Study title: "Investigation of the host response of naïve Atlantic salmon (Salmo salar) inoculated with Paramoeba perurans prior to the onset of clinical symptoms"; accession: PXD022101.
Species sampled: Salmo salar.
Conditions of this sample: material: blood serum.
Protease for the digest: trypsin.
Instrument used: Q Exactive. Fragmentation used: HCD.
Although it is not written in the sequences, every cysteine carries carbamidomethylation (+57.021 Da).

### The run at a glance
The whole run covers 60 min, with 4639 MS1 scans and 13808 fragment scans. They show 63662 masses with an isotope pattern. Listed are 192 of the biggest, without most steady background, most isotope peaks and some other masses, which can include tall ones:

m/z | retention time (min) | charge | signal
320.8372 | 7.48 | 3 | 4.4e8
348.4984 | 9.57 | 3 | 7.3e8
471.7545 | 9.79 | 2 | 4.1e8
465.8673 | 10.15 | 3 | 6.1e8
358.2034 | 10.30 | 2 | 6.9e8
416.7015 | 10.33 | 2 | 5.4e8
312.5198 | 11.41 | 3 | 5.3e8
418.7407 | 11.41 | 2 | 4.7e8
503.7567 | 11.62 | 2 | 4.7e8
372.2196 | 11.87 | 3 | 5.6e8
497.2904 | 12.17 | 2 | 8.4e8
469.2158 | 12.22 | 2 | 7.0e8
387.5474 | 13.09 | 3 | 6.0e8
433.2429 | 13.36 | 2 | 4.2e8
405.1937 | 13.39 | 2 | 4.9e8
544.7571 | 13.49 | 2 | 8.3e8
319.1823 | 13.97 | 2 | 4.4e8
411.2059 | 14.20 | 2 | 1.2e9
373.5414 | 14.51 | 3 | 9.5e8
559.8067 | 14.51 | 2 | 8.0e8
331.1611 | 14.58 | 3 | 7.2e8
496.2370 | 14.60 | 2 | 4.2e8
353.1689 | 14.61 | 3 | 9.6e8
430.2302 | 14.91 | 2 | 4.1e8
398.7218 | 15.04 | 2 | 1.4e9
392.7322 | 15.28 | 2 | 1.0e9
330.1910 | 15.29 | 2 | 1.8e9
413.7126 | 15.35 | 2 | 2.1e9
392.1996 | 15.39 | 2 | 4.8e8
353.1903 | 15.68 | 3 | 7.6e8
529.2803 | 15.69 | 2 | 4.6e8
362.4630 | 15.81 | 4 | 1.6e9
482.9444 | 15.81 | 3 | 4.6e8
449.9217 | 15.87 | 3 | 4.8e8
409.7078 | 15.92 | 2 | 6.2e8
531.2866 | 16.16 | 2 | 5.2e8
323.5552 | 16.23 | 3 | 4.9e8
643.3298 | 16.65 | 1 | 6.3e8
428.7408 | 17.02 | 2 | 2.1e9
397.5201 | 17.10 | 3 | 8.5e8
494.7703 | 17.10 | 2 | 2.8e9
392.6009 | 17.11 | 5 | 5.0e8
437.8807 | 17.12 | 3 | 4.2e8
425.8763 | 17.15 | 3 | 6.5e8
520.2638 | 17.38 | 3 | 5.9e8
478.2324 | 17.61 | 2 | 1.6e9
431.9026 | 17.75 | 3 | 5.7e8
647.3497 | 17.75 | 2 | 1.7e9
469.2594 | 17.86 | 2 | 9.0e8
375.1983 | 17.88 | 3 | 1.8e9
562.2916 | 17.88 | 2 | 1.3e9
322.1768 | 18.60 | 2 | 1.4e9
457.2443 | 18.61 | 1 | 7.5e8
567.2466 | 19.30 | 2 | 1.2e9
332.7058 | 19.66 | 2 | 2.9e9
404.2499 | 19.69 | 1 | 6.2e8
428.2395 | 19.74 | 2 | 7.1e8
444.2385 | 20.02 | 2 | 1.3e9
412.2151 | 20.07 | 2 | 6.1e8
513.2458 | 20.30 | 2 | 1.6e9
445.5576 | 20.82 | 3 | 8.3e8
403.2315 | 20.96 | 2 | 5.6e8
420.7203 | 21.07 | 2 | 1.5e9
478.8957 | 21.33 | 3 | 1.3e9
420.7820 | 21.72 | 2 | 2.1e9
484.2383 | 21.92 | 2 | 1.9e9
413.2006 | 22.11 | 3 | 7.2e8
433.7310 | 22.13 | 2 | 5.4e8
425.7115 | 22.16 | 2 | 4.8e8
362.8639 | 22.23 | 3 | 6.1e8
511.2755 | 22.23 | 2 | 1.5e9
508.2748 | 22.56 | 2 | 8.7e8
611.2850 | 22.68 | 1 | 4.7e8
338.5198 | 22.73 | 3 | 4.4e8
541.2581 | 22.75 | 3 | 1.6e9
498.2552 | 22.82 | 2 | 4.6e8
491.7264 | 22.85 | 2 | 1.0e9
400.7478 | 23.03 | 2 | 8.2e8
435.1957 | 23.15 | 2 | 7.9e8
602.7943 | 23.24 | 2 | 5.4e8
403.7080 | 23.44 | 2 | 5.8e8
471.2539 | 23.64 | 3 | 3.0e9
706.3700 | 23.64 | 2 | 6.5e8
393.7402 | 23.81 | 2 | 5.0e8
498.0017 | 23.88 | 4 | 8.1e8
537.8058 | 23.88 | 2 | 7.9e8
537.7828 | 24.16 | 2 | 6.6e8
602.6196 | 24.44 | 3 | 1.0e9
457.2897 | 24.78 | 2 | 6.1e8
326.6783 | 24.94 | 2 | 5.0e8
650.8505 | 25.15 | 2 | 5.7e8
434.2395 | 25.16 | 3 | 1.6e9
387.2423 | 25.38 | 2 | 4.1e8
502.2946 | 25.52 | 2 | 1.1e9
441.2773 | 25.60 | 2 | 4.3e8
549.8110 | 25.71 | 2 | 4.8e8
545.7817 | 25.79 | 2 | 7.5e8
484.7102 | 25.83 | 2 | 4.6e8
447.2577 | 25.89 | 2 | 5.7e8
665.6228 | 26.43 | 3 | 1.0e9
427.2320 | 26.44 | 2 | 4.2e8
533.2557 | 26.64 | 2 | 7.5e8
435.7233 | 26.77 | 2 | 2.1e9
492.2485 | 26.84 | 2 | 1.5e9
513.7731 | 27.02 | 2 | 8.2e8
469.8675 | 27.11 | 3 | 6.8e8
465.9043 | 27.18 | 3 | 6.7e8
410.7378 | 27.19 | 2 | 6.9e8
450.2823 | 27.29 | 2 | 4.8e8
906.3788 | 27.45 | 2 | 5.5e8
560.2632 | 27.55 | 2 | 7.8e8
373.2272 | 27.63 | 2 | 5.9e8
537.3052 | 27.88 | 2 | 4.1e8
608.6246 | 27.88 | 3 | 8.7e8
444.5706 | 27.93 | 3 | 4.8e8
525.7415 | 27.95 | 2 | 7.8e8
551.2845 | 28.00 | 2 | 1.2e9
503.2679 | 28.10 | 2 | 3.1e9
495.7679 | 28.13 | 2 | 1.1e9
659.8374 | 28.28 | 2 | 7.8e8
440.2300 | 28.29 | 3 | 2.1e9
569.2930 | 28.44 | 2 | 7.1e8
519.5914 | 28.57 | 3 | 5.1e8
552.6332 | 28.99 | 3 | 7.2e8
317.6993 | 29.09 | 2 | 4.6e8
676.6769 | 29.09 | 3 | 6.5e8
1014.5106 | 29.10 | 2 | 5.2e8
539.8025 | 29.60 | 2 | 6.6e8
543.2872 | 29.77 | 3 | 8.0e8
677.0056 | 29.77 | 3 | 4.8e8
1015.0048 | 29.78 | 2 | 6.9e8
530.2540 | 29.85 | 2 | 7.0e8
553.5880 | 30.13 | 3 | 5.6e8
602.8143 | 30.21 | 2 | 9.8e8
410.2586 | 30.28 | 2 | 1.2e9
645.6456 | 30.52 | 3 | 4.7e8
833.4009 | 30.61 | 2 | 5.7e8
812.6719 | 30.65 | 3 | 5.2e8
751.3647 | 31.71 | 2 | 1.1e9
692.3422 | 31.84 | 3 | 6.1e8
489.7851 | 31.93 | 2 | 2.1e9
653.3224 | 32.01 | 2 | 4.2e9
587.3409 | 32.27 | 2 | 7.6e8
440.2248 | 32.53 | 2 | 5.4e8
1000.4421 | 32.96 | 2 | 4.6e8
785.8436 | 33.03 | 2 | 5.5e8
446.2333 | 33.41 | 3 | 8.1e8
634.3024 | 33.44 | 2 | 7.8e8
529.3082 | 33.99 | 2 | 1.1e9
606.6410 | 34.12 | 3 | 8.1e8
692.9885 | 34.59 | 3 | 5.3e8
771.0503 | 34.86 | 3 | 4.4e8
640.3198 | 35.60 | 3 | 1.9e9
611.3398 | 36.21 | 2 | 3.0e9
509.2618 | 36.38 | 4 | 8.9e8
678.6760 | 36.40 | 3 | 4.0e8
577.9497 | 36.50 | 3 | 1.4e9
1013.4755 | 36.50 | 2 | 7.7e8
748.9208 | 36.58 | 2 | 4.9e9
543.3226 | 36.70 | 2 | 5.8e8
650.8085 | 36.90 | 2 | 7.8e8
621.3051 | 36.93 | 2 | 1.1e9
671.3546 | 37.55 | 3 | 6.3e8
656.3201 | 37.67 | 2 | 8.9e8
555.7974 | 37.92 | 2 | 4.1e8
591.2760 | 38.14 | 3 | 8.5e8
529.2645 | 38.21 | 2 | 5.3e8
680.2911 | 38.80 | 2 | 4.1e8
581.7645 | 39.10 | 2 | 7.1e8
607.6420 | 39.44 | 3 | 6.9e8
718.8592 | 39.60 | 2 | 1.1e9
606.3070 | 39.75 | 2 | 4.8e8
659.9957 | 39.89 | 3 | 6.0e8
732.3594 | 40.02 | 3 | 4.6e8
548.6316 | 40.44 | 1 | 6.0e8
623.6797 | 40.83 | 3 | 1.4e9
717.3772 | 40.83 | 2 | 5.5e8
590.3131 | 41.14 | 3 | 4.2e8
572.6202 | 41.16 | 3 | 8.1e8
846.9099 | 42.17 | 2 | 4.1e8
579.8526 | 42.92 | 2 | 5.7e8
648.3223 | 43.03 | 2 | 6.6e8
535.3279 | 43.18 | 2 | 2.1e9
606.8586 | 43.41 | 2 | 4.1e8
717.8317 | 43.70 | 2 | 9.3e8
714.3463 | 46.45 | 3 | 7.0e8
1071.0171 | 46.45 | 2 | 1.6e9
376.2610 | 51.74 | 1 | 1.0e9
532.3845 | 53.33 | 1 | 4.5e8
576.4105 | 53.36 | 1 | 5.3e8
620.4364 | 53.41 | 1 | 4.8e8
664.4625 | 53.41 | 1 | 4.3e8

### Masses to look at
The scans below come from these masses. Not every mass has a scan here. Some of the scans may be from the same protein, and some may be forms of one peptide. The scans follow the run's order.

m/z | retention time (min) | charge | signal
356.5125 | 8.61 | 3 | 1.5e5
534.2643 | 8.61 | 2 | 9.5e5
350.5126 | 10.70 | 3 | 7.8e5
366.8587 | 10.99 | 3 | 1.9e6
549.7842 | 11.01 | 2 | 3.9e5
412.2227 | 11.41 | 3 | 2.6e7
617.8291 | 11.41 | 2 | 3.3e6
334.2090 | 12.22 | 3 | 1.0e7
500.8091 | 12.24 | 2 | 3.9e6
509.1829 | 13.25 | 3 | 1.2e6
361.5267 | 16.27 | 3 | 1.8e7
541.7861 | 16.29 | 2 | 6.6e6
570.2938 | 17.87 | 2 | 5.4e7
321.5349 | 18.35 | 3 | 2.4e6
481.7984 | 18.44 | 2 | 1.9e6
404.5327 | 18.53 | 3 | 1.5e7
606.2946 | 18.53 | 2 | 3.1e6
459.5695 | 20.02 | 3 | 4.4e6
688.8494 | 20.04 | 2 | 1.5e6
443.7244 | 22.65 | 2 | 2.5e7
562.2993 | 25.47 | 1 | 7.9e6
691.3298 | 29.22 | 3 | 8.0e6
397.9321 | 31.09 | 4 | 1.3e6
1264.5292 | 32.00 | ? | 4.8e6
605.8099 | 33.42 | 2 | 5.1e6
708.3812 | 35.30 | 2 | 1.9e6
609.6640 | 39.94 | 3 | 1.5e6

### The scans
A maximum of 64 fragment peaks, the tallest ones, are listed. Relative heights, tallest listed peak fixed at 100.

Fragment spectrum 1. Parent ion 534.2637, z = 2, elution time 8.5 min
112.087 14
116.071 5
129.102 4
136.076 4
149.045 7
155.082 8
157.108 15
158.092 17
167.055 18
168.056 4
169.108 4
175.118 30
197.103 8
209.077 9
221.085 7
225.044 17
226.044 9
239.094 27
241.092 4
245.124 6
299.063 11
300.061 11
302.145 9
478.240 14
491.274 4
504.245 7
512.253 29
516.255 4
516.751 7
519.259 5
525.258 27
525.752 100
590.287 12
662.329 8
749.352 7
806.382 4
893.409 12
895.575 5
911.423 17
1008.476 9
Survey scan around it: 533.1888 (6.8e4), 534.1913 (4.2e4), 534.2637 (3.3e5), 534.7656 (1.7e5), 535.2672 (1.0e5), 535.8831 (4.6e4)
Match: RGYTPSSGSR
P(correct): 99%
Could also be: none
From: Beta-2-glycoprotein 1 (APOH, C0H7U1)
Peak assignments:
mz,ion
112.087,immonium R-NH3
136.076,immonium Y
157.108,y1-H2O
158.092,y1-NH3
175.118,y1
197.103,b2-NH3
245.124,y2-NH3
302.145,y3-NH3
478.240,b4
525.258,parent-H2O(2+)
525.752,parent-NH3(2+)
590.287,y6
662.329,b6
749.352,b7
806.382,b8
893.409,b9
911.423,y9

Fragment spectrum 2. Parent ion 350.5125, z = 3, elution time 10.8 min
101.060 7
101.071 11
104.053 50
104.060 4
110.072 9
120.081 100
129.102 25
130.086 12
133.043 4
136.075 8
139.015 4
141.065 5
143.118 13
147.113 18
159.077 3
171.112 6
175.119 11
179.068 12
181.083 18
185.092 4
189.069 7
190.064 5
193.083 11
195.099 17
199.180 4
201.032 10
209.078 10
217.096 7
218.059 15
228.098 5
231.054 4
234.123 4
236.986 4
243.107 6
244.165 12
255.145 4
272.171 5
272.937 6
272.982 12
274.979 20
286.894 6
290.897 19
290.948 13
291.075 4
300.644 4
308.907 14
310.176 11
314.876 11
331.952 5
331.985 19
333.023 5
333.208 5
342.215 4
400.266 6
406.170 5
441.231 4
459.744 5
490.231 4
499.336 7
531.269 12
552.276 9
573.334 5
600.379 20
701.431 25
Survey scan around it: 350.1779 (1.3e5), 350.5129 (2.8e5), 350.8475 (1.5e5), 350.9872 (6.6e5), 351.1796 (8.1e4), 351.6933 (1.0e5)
Match: MGCTTVRPK
P(correct): 99%
Could also be: none
From: Coagulation factor X (proza, A0ABM3EXT5)
Peak assignments:
mz,ion
104.053,immonium M
129.102,y1-H2O
130.086,y1-NH3
133.043,immonium C(cam)
147.113,y1
189.069,b2
244.165,y2
342.215,y6-H2O(2+)
400.266,y3
459.744,y8(2+)
499.336,y4
600.379,y5
701.431,y6

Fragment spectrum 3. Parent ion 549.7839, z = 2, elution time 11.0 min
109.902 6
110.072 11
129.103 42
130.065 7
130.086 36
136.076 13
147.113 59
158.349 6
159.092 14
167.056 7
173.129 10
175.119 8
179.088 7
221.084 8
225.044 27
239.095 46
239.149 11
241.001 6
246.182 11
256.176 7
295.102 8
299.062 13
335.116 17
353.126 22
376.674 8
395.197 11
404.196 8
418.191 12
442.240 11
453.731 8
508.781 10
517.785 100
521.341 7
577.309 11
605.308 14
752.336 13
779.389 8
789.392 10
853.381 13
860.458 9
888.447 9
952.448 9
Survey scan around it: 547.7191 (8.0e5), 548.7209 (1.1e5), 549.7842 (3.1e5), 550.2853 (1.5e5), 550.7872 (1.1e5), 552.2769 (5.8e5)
Match: VRGEYM[Oxidation]TVK
P(correct): 99%
Could also be: none
From: Carboxylic ester hydrolase (ces3, A0A1S3KM69)
Peak assignments:
mz,ion
129.103,y1-H2O
130.086,y1-NH3
136.076,immonium Y
147.113,y1
239.149,b2-NH3
246.182,y2
256.176,b2
376.674,b6(2+)
418.191,b7-H2O(2+)
442.240,b4
517.785,parent-CH4SO(2+)
577.309,a5
605.308,b5
752.336,b6
779.389,y7-CH4SO
789.392,b7-CH4SO
853.381,b7
952.448,b8

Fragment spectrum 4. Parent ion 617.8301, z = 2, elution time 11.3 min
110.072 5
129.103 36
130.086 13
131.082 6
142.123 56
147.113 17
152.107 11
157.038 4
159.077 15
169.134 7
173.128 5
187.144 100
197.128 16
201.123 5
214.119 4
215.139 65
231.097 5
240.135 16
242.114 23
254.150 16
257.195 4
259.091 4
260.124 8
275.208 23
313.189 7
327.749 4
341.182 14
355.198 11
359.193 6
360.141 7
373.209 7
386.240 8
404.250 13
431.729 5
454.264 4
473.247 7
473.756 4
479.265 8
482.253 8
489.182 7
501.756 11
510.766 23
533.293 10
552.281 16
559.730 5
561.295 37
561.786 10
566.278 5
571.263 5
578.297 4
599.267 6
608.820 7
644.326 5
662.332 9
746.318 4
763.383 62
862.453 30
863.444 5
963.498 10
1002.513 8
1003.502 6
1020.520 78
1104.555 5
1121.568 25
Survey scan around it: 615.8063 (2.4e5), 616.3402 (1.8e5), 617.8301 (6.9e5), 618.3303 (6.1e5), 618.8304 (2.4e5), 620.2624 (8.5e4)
Match: ITGTVTEEEKK
P(correct): 99%
Could also be: none
From: Carboxylic ester hydrolase (ces3, A0A1S3KM69)
Peak assignments:
mz,ion
129.103,y1-H2O
130.086,y1-NH3
131.082,int. TG-CO
147.113,y1
159.077,int. TG
173.128,int. TV-CO
187.144,a2
197.128,b2-H2O
201.123,int. TV
215.139,b2
231.097,int. TE
242.114,int. TGT-H2O
254.150,b3-H2O
257.195,y2-H2O
259.091,int. EE
260.124,int. TGT
275.208,y2
355.198,b4-H2O
359.193,int. TGTV
360.141,int. TEE
373.209,b4
386.240,y3-H2O
404.250,y3
431.729,y7(2+)
454.264,b5-H2O
473.247,y8-H2O(2+)
482.253,y8(2+)
489.182,int. TEEE
501.756,y9-H2O(2+)
510.766,y9(2+)
533.293,y4
552.281,y10-H2O(2+)
608.820,parent-H2O(2+)
644.326,y5-H2O
662.332,y5
763.383,y6
862.453,y7
963.498,y8
1002.513,y9-H2O
1003.502,y9-NH3
1020.520,y9
1121.568,y10

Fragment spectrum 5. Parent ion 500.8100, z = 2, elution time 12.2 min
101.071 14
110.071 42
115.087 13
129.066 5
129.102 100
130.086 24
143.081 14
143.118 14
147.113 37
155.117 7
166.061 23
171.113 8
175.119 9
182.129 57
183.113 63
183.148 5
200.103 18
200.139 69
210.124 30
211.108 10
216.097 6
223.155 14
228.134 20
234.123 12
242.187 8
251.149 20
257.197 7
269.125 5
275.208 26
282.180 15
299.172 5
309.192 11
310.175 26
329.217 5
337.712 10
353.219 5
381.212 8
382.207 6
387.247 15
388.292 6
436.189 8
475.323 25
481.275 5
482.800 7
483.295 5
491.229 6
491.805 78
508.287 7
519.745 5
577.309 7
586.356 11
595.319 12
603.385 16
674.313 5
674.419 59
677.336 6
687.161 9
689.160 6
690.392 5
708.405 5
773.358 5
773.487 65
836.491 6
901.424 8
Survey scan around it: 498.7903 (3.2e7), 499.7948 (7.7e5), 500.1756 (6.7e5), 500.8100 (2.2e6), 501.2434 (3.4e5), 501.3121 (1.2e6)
Match: QVVAQSLKK
P(correct): 99%
Could also be: none
From: Carboxylic ester hydrolase (ces3, A0A1S3KM69)
Peak assignments:
mz,ion
101.071,a1
129.102,y1-H2O
130.086,y1-NH3
143.118,int. VA-CO
147.113,y1
171.113,int. VA
200.103,int. AQ
200.139,a2
210.124,b2-H2O
211.108,b2-NH3
216.097,int. QS
228.134,b2
242.187,int. LK
257.197,y2-H2O
275.208,y2
299.172,int. VAQ
309.192,b3-H2O
310.175,b3-NH3
329.217,int. SLK
337.712,y6(2+)
381.212,b4-NH3
387.247,y7(2+)
388.292,y3
475.323,y4
491.805,parent-H2O(2+)
508.287,b5-H2O
586.356,y5-NH3
595.319,b6-H2O
603.385,y5
674.419,y6
708.405,b7-H2O
773.487,y7
836.491,b8-H2O

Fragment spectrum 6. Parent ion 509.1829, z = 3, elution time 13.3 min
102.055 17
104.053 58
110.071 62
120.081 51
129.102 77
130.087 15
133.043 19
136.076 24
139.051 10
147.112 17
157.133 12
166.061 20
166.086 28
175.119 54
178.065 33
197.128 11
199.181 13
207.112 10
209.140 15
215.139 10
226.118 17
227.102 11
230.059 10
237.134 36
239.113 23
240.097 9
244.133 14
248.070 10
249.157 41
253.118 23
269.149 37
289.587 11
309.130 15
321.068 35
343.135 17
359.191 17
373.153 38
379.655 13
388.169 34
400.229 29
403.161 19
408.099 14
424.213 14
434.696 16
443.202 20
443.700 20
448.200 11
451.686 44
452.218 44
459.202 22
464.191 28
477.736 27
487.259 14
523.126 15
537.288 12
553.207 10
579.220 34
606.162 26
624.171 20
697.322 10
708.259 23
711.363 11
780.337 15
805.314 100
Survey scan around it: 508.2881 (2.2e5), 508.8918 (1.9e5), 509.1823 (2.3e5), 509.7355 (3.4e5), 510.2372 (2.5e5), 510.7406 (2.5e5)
Match: CCSDTPPEDCER
P(correct): 99%
Could also be: none
From: Albumin 2 (alb2, Q03156) (or a close relative)
Peak assignments:
mz,ion
102.055,immonium E
133.043,a1
175.119,y1
321.068,b2
403.161,y6(2+)
408.099,b3
451.686,y7(2+)
464.191,y3
523.126,b4
579.220,y4
606.162,b5-H2O
624.171,b5
708.259,y5
805.314,y6

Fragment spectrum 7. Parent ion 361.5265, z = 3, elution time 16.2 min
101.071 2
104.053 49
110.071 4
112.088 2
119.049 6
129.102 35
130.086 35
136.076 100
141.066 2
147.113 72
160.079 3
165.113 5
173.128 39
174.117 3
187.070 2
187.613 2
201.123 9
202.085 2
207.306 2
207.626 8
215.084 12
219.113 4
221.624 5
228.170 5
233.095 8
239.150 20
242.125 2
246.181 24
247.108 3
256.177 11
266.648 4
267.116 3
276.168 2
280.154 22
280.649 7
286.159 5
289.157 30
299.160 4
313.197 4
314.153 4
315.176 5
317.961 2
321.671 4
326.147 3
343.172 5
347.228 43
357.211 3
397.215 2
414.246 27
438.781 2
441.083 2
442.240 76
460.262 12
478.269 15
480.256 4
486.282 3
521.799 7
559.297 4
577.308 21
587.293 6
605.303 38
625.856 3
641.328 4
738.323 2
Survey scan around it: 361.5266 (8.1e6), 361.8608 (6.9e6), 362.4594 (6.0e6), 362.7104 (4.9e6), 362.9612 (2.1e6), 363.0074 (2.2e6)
Compared with scan 3, the neutral mass is about 16.00 Da lighter. Recurring here: scan 3's b2, b4, b5, y1 and y2.
Match: VRGEYMTVK
P(correct): 99%
Could also be: none
From: Carboxylic ester hydrolase (ces3, A0A1S3KM69)
Peak assignments:
mz,ion
104.053,immonium M
112.088,immonium R-NH3
129.102,y1-H2O
130.086,y1-NH3
136.076,immonium Y
147.113,y1
165.113,y3-H2O(2+)
173.128,int. TV-CO
174.117,y3(2+)
187.070,int. GE
201.123,int. TV
215.084,int. MT-H2O
221.624,b4(2+)
228.170,y2-H2O
233.095,int. MT
239.150,b2-NH3
246.181,y2
256.177,b2
313.197,b3
343.172,int. RGE
347.228,y3
414.246,a4
442.240,b4
460.262,y4-H2O
478.269,y4
577.308,a5
587.293,b5-H2O
605.303,b5
641.328,y5

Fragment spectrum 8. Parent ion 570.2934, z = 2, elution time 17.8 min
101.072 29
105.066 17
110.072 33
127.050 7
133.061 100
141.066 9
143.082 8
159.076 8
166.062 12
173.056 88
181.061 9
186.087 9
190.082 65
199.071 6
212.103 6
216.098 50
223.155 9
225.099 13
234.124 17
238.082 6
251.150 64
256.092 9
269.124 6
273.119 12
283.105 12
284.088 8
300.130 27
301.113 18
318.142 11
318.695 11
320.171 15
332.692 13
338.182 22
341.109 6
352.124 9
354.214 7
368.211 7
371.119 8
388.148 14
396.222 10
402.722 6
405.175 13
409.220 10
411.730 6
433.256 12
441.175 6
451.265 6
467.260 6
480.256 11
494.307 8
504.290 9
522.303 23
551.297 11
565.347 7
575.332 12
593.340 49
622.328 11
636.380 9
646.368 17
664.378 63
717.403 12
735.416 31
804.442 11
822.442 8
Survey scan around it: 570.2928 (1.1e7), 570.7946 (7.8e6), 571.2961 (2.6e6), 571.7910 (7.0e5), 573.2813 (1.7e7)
Match: LHSLAAAASQGN
P(correct): 99%
Could also be: none
From: Carboxylic ester hydrolase (ces3, A0A1S3KM69)
Peak assignments:
mz,ion
101.072,immonium Q
110.072,immonium H
133.061,y1
141.066,int. AS-H2O
143.082,int. AA
159.076,int. AS
173.056,y2-NH3
186.087,int. QG
190.082,y2
216.098,int. SQ
223.155,a2
225.099,int. HS
251.150,b2
273.119,int. SQG
300.130,y3-H2O
301.113,y3-NH3
318.142,y3
320.171,b3-H2O
332.692,b7(2+)
338.182,b3
368.211,b8(2+)
388.148,y4-NH3
402.722,b9-H2O(2+)
405.175,y4
409.220,int. HSLA
411.730,b9(2+)
433.256,b4-H2O
451.265,b4
494.307,a5
504.290,b5-H2O
522.303,b5
565.347,a6
575.332,b6-H2O
593.340,b6
636.380,a7
646.368,b7-H2O
664.378,b7
717.403,b8-H2O
735.416,b8
804.442,b9-H2O
822.442,b9

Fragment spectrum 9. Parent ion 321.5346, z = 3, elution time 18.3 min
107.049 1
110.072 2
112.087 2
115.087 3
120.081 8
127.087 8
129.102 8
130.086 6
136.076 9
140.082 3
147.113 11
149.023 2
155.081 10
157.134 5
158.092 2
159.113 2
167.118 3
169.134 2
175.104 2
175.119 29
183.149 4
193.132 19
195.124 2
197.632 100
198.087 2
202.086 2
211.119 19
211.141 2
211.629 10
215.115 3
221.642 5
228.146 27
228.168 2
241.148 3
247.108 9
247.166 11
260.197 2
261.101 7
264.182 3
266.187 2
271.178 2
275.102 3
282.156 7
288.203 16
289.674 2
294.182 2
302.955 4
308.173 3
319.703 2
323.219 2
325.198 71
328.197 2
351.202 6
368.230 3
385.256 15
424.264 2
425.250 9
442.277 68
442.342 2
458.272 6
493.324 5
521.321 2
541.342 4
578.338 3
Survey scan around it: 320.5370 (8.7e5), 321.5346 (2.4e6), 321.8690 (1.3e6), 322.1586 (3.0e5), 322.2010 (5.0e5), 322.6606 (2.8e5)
Match: ARPPVGPLR
P(correct): 99%
Could also be: none
From: Carboxylic ester hydrolase (ces3, A0A1S3KM69)
Peak assignments:
mz,ion
112.087,immonium R-NH3
127.087,int. GP-CO
155.081,int. GP
158.092,y1-NH3
175.119,y1
193.132,y3(2+)
211.119,b2-NH3
211.629,b4(2+)
221.642,y4(2+)
228.146,b2
271.178,y5(2+)
288.203,y2
289.674,b6(2+)
294.182,int. PPV
308.173,b3-NH3
319.703,y6(2+)
325.198,b3
351.202,int. PPVG
368.230,y7(2+)
385.256,y3
424.264,y4-H2O
425.250,y4-NH3
442.277,y4
493.324,a5
521.321,b5
541.342,y5
578.338,b6

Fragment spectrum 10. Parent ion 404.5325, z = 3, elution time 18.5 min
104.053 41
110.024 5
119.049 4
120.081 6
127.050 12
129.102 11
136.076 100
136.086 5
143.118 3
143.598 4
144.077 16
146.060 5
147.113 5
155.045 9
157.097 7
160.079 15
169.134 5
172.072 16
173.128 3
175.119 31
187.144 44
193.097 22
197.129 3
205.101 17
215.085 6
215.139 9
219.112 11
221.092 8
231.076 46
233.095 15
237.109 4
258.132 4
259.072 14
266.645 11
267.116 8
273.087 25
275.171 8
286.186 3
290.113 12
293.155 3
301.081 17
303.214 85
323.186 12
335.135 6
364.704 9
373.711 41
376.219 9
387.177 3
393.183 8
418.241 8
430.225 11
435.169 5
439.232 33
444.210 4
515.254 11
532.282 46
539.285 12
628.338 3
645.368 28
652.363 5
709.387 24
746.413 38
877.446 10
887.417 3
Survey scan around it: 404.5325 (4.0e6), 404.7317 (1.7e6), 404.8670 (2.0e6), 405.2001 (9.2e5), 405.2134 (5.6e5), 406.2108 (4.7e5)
Match: NGYMTINDKR
P(correct): 99%
Could also be: none
From: Beta-2-glycoprotein 1 (APOH, C0H7U1)
Peak assignments:
mz,ion
104.053,immonium M
136.076,immonium Y
143.598,y2-NH3(2+)
144.077,a2
155.045,b2-NH3
172.072,b2
175.119,y1
187.144,int. TI-CO
193.097,int. GY-CO
197.129,int. TI-H2O
205.101,int. MT-CO
215.085,int. MT-H2O
215.139,int. TI
221.092,int. GY
233.095,int. MT
258.132,y4-NH3(2+)
266.645,y4(2+)
286.186,y2-NH3
293.155,y7(3+)
303.214,y2
323.186,y5(2+)
335.135,b3
364.704,y6-H2O(2+)
373.711,y6(2+)
418.241,y3
430.225,y7-H2O(2+)
439.232,y7(2+)
444.210,int. TIND
515.254,y4-NH3
532.282,y4
628.338,y5-NH3
645.368,y5
746.413,y6

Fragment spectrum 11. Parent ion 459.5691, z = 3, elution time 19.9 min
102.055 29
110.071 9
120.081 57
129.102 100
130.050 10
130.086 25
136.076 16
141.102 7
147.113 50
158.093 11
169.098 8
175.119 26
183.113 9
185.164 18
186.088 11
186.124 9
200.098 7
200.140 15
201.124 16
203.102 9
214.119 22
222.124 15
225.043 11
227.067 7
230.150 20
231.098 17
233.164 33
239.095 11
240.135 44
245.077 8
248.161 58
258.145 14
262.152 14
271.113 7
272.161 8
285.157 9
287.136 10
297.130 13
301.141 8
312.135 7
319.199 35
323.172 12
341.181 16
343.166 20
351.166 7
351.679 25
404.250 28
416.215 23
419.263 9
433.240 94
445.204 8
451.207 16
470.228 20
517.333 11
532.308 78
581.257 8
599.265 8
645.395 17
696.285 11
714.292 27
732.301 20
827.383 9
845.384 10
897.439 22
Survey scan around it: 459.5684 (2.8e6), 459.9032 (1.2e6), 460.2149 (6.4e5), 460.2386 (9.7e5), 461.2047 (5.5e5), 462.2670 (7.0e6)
Match: EKTEEDLVNATK
P(correct): 99%
Could also be: none
From: Carboxylic ester hydrolase (ces3, A0A1S3KM69)
Peak assignments:
mz,ion
102.055,a1
129.102,y1-H2O
130.086,y1-NH3
147.113,y1
158.093,int. NA-CO
186.088,int. NA
186.124,int. VN-CO
203.102,int. TE-CO
214.119,int. VN
227.067,int. ED-H2O
230.150,a2
231.098,int. TE
240.135,b2-H2O
245.077,int. ED
248.161,y2
258.145,b2
285.157,int. VNA
287.136,int. NAT
319.199,y3
341.181,b3-H2O
416.215,y4-NH3
433.240,y4
470.228,b4-H2O
532.308,y5
599.265,b5-H2O
645.395,y6
714.292,b6-H2O
732.301,b6
827.383,b7-H2O
845.384,b7

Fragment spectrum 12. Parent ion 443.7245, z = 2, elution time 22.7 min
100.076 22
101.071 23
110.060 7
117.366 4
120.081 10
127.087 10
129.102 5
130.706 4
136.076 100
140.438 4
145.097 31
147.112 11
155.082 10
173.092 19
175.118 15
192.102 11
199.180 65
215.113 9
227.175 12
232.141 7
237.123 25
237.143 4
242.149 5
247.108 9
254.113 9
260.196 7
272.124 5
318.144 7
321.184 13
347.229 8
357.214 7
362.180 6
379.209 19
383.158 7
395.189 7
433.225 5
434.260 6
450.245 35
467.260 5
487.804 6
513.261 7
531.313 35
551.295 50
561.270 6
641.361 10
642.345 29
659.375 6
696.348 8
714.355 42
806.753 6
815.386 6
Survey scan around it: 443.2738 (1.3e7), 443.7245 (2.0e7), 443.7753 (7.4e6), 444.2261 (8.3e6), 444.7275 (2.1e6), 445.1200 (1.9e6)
Match: ATYTAFGR
P(correct): 99%
Could also be: none
From: Heme-binding protein 1 (HEBP2, B5XAZ1)
Peak assignments:
mz,ion
120.081,immonium F
136.076,immonium Y
145.097,a2
155.082,b2-H2O
173.092,b2
175.118,y1
215.113,y2-NH3
232.141,y2
318.144,b3-H2O
362.180,y3-NH3
379.209,y3
433.225,y4-NH3
450.245,y4
551.295,y5
696.348,y6-H2O
714.355,y6
Likely co-fragmented peptide: LLQPSSIK/2 at m/z 443.27, with y1 147.112, b2 227.175, y2 260.196, y3 347.229, y4 434.260, y5 531.313, y6 659.375

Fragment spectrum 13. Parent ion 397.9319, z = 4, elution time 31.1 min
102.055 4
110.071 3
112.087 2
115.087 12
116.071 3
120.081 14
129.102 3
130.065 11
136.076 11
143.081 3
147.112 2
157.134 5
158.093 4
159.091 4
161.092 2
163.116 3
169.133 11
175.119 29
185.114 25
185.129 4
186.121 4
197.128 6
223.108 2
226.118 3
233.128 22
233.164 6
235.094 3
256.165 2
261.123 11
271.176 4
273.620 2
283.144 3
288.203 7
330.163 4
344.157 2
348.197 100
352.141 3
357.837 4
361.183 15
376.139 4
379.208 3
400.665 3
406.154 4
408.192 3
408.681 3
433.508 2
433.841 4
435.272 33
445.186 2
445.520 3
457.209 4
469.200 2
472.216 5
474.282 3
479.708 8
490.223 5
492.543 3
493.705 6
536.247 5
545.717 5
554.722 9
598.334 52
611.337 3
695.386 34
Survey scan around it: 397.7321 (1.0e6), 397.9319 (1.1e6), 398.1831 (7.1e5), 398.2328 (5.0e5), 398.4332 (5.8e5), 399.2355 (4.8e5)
Match: LAAPQPAEPWEGER and a calcium ion in place of two protons (+37.947 Da), position not fixed by the fragments
P(correct): 40%
Could also be: something else (60%)
From: Carboxylic ester hydrolase (ces3, A0A1S3KM69), if the peptide is right
Peak assignments:
mz,ion
102.055,immonium E
112.087,immonium R-NH3
157.134,a2
158.093,y1-NH3
159.091,immonium W
175.119,y1
185.129,b2
256.165,b3
344.157,y3-NH3
361.183,y3
472.216,y4-H2O
490.223,y4
545.717,y9-H2O(2+)
554.722,y9(2+)

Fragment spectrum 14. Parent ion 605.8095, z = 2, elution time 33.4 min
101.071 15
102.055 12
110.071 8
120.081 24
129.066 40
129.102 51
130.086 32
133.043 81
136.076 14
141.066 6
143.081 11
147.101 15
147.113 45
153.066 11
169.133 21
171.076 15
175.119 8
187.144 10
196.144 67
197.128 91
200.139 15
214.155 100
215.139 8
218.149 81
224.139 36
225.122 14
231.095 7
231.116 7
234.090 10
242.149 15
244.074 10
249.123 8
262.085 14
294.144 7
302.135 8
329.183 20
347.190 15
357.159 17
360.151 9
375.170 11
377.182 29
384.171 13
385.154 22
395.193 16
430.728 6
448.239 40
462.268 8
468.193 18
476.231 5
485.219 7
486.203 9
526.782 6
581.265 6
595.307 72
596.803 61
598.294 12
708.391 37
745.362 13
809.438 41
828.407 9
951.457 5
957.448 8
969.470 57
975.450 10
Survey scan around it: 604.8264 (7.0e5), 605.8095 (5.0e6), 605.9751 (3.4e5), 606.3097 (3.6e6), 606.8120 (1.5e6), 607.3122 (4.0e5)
Match: QICTIFTEAK
P(correct): 99%
Could also be: none
From: Albumin 2 (alb2, Q03156) (or a close relative)
Peak assignments:
mz,ion
101.071,a1
102.055,immonium E
120.081,immonium F
129.102,y1-H2O
130.086,y1-NH3
133.043,immonium C(cam)
147.113,y1
187.144,int. TI-CO
197.128,int. TI-H2O
200.139,y2-H2O
214.155,a2
215.139,int. TI
218.149,y2
224.139,b2-H2O
225.122,b2-NH3
231.095,int. TE
234.090,int. CT-CO
242.149,b2
244.074,int. CT-H2O
249.123,int. FT
262.085,int. CT
302.135,int. TEA
329.183,y3-H2O
347.190,y3
357.159,int. ICT-H2O
375.170,int. ICT
384.171,b3-H2O
385.154,b3-NH3
448.239,y4
476.231,y8-H2O(2+)
485.219,b4-H2O
486.203,b4-NH3
595.307,y5
596.803,parent-H2O(2+)
598.294,b5-H2O
708.391,y6
745.362,b6-H2O
809.438,y7
951.457,y8-H2O
969.470,y8
975.450,b8-H2O

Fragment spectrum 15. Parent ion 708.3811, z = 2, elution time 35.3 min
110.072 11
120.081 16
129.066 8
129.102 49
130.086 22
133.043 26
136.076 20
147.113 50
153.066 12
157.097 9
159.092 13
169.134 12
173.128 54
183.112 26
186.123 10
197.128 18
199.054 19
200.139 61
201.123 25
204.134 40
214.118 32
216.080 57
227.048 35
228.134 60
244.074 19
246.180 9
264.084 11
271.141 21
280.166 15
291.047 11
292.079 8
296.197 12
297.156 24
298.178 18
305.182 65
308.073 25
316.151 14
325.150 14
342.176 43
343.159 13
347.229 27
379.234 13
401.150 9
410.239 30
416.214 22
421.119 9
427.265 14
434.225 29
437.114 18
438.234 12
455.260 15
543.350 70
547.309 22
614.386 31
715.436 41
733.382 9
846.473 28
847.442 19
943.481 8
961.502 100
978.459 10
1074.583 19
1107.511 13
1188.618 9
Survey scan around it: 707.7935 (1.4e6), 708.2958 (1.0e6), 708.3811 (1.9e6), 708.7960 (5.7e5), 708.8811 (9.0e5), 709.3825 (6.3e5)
Match: AGVNIDMTAPVTVK
P(correct): 99%
Could also be: none
From: Heme-binding protein 1 (HEBP2, B5XAZ1)
Peak assignments:
mz,ion
129.066,b2
129.102,y1-H2O
130.086,y1-NH3
147.113,y1
200.139,a3
228.134,b3
246.180,y2
271.141,int. GVN
280.166,int. PVT-H2O
298.178,int. PVT
325.150,b4-NH3
342.176,b4
343.159,int. NID
347.229,y3
427.265,a5
438.234,b5-NH3
455.260,b5
543.350,y5
614.386,y6
715.436,y7
846.473,y8
961.502,y9
1074.583,y10
1188.618,y11

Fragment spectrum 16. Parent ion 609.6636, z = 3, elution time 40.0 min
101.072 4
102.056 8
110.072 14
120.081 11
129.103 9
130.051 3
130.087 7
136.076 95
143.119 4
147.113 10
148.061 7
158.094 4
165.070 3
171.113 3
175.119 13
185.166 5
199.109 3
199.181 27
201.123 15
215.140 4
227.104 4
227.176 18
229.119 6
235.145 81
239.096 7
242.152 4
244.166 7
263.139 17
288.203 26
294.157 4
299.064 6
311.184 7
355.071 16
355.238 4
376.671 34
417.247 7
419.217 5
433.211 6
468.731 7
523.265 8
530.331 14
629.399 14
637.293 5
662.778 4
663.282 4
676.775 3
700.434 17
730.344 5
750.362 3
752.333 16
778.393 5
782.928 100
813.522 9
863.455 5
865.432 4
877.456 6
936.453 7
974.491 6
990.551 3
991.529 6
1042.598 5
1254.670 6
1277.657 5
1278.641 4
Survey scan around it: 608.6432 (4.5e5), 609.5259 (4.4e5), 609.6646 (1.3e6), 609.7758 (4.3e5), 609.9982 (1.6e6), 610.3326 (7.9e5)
Match: YVPGRPDNDLAVLELR
P(correct): 99%
Could also be: none
From: Coagulation factor X (proza, A0ABM3EXT5)
Peak assignments:
mz,ion
102.056,immonium E
136.076,immonium Y
143.119,int. AV-CO
158.094,y1-NH3
171.113,int. AV
175.119,y1
201.123,int. DL-CO
229.119,int. DL
235.145,a2
263.139,b2
288.203,y2
311.184,int. PGR
417.247,y3
523.265,int. PGRPD
530.331,y4
629.399,y5
700.434,y6
782.928,y14(2+)
813.522,y7
1042.598,y9
1254.670,y11

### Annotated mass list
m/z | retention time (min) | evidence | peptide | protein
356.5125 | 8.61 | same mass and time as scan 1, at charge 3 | RGYTPSSGSR | APOH
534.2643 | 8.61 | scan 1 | RGYTPSSGSR | APOH
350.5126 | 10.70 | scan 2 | MGCTTVRPK | proza
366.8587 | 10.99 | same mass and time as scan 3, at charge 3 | VRGEYM[Oxidation]TVK | ces3
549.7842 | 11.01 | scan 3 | VRGEYM[Oxidation]TVK | ces3
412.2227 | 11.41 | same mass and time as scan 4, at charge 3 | ITGTVTEEEKK | ces3
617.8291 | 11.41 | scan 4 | ITGTVTEEEKK | ces3
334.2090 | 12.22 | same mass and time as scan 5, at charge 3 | QVVAQSLKK | ces3
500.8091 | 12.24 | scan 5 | QVVAQSLKK | ces3
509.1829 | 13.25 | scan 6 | CCSDTPPEDCER | alb2 (or a close relative)
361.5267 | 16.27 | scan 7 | VRGEYMTVK | ces3
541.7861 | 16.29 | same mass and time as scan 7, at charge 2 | VRGEYMTVK | ces3
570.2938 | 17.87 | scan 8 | LHSLAAAASQGN | ces3
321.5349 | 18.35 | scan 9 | ARPPVGPLR | ces3
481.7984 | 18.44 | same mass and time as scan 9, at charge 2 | ARPPVGPLR | ces3
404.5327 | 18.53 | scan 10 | NGYMTINDKR | APOH
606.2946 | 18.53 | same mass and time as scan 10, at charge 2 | NGYMTINDKR | APOH
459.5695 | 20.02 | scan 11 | EKTEEDLVNATK | ces3
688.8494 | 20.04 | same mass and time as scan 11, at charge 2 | EKTEEDLVNATK | ces3
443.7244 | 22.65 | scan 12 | ATYTAFGR | HEBP2
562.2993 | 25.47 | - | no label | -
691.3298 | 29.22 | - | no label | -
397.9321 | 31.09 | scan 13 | LAAPQPAEPWEGER and a calcium ion in place of two protons (+37.947 Da), position not fixed by the fragments (only a guess) | ces3, if the peptide is right
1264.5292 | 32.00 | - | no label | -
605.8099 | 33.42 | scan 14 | QICTIFTEAK | alb2 (or a close relative)
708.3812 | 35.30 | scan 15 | AGVNIDMTAPVTVK | HEBP2
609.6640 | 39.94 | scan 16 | YVPGRPDNDLAVLELR | proza

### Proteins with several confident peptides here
- Scans 1 and 10: 2 peptides of Beta-2-glycoprotein 1 (APOH, C0H7U1). These scans cover residues 55-64 and 215-224 of its 350 residues.
- Scans 2 and 16: 2 peptides of Coagulation factor X (proza, A0ABM3EXT5). These scans cover residues 281-296 and 370-378 of its 434 residues.
- Scans 3, 4, 5, 7, 8, 9 and 11: 6 peptides of Carboxylic ester hydrolase (ces3, A0A1S3KM69). These scans cover residues 50-58, 73-81, 302-313, 484-494, 536-544 and 558-569 of its 569 residues. Scan 13 may belong here too.
- Scans 6 and 14: 2 peptides of Albumin 2 (alb2, Q03156). These scans cover residues 24-33 and 71-82 of its 608 residues. Each could also come from a close relative.
- Scans 12 and 15: 2 peptides of Heme-binding protein 1 (HEBP2, B5XAZ1). These scans cover residues 70-77 and 88-101 of its 215 residues.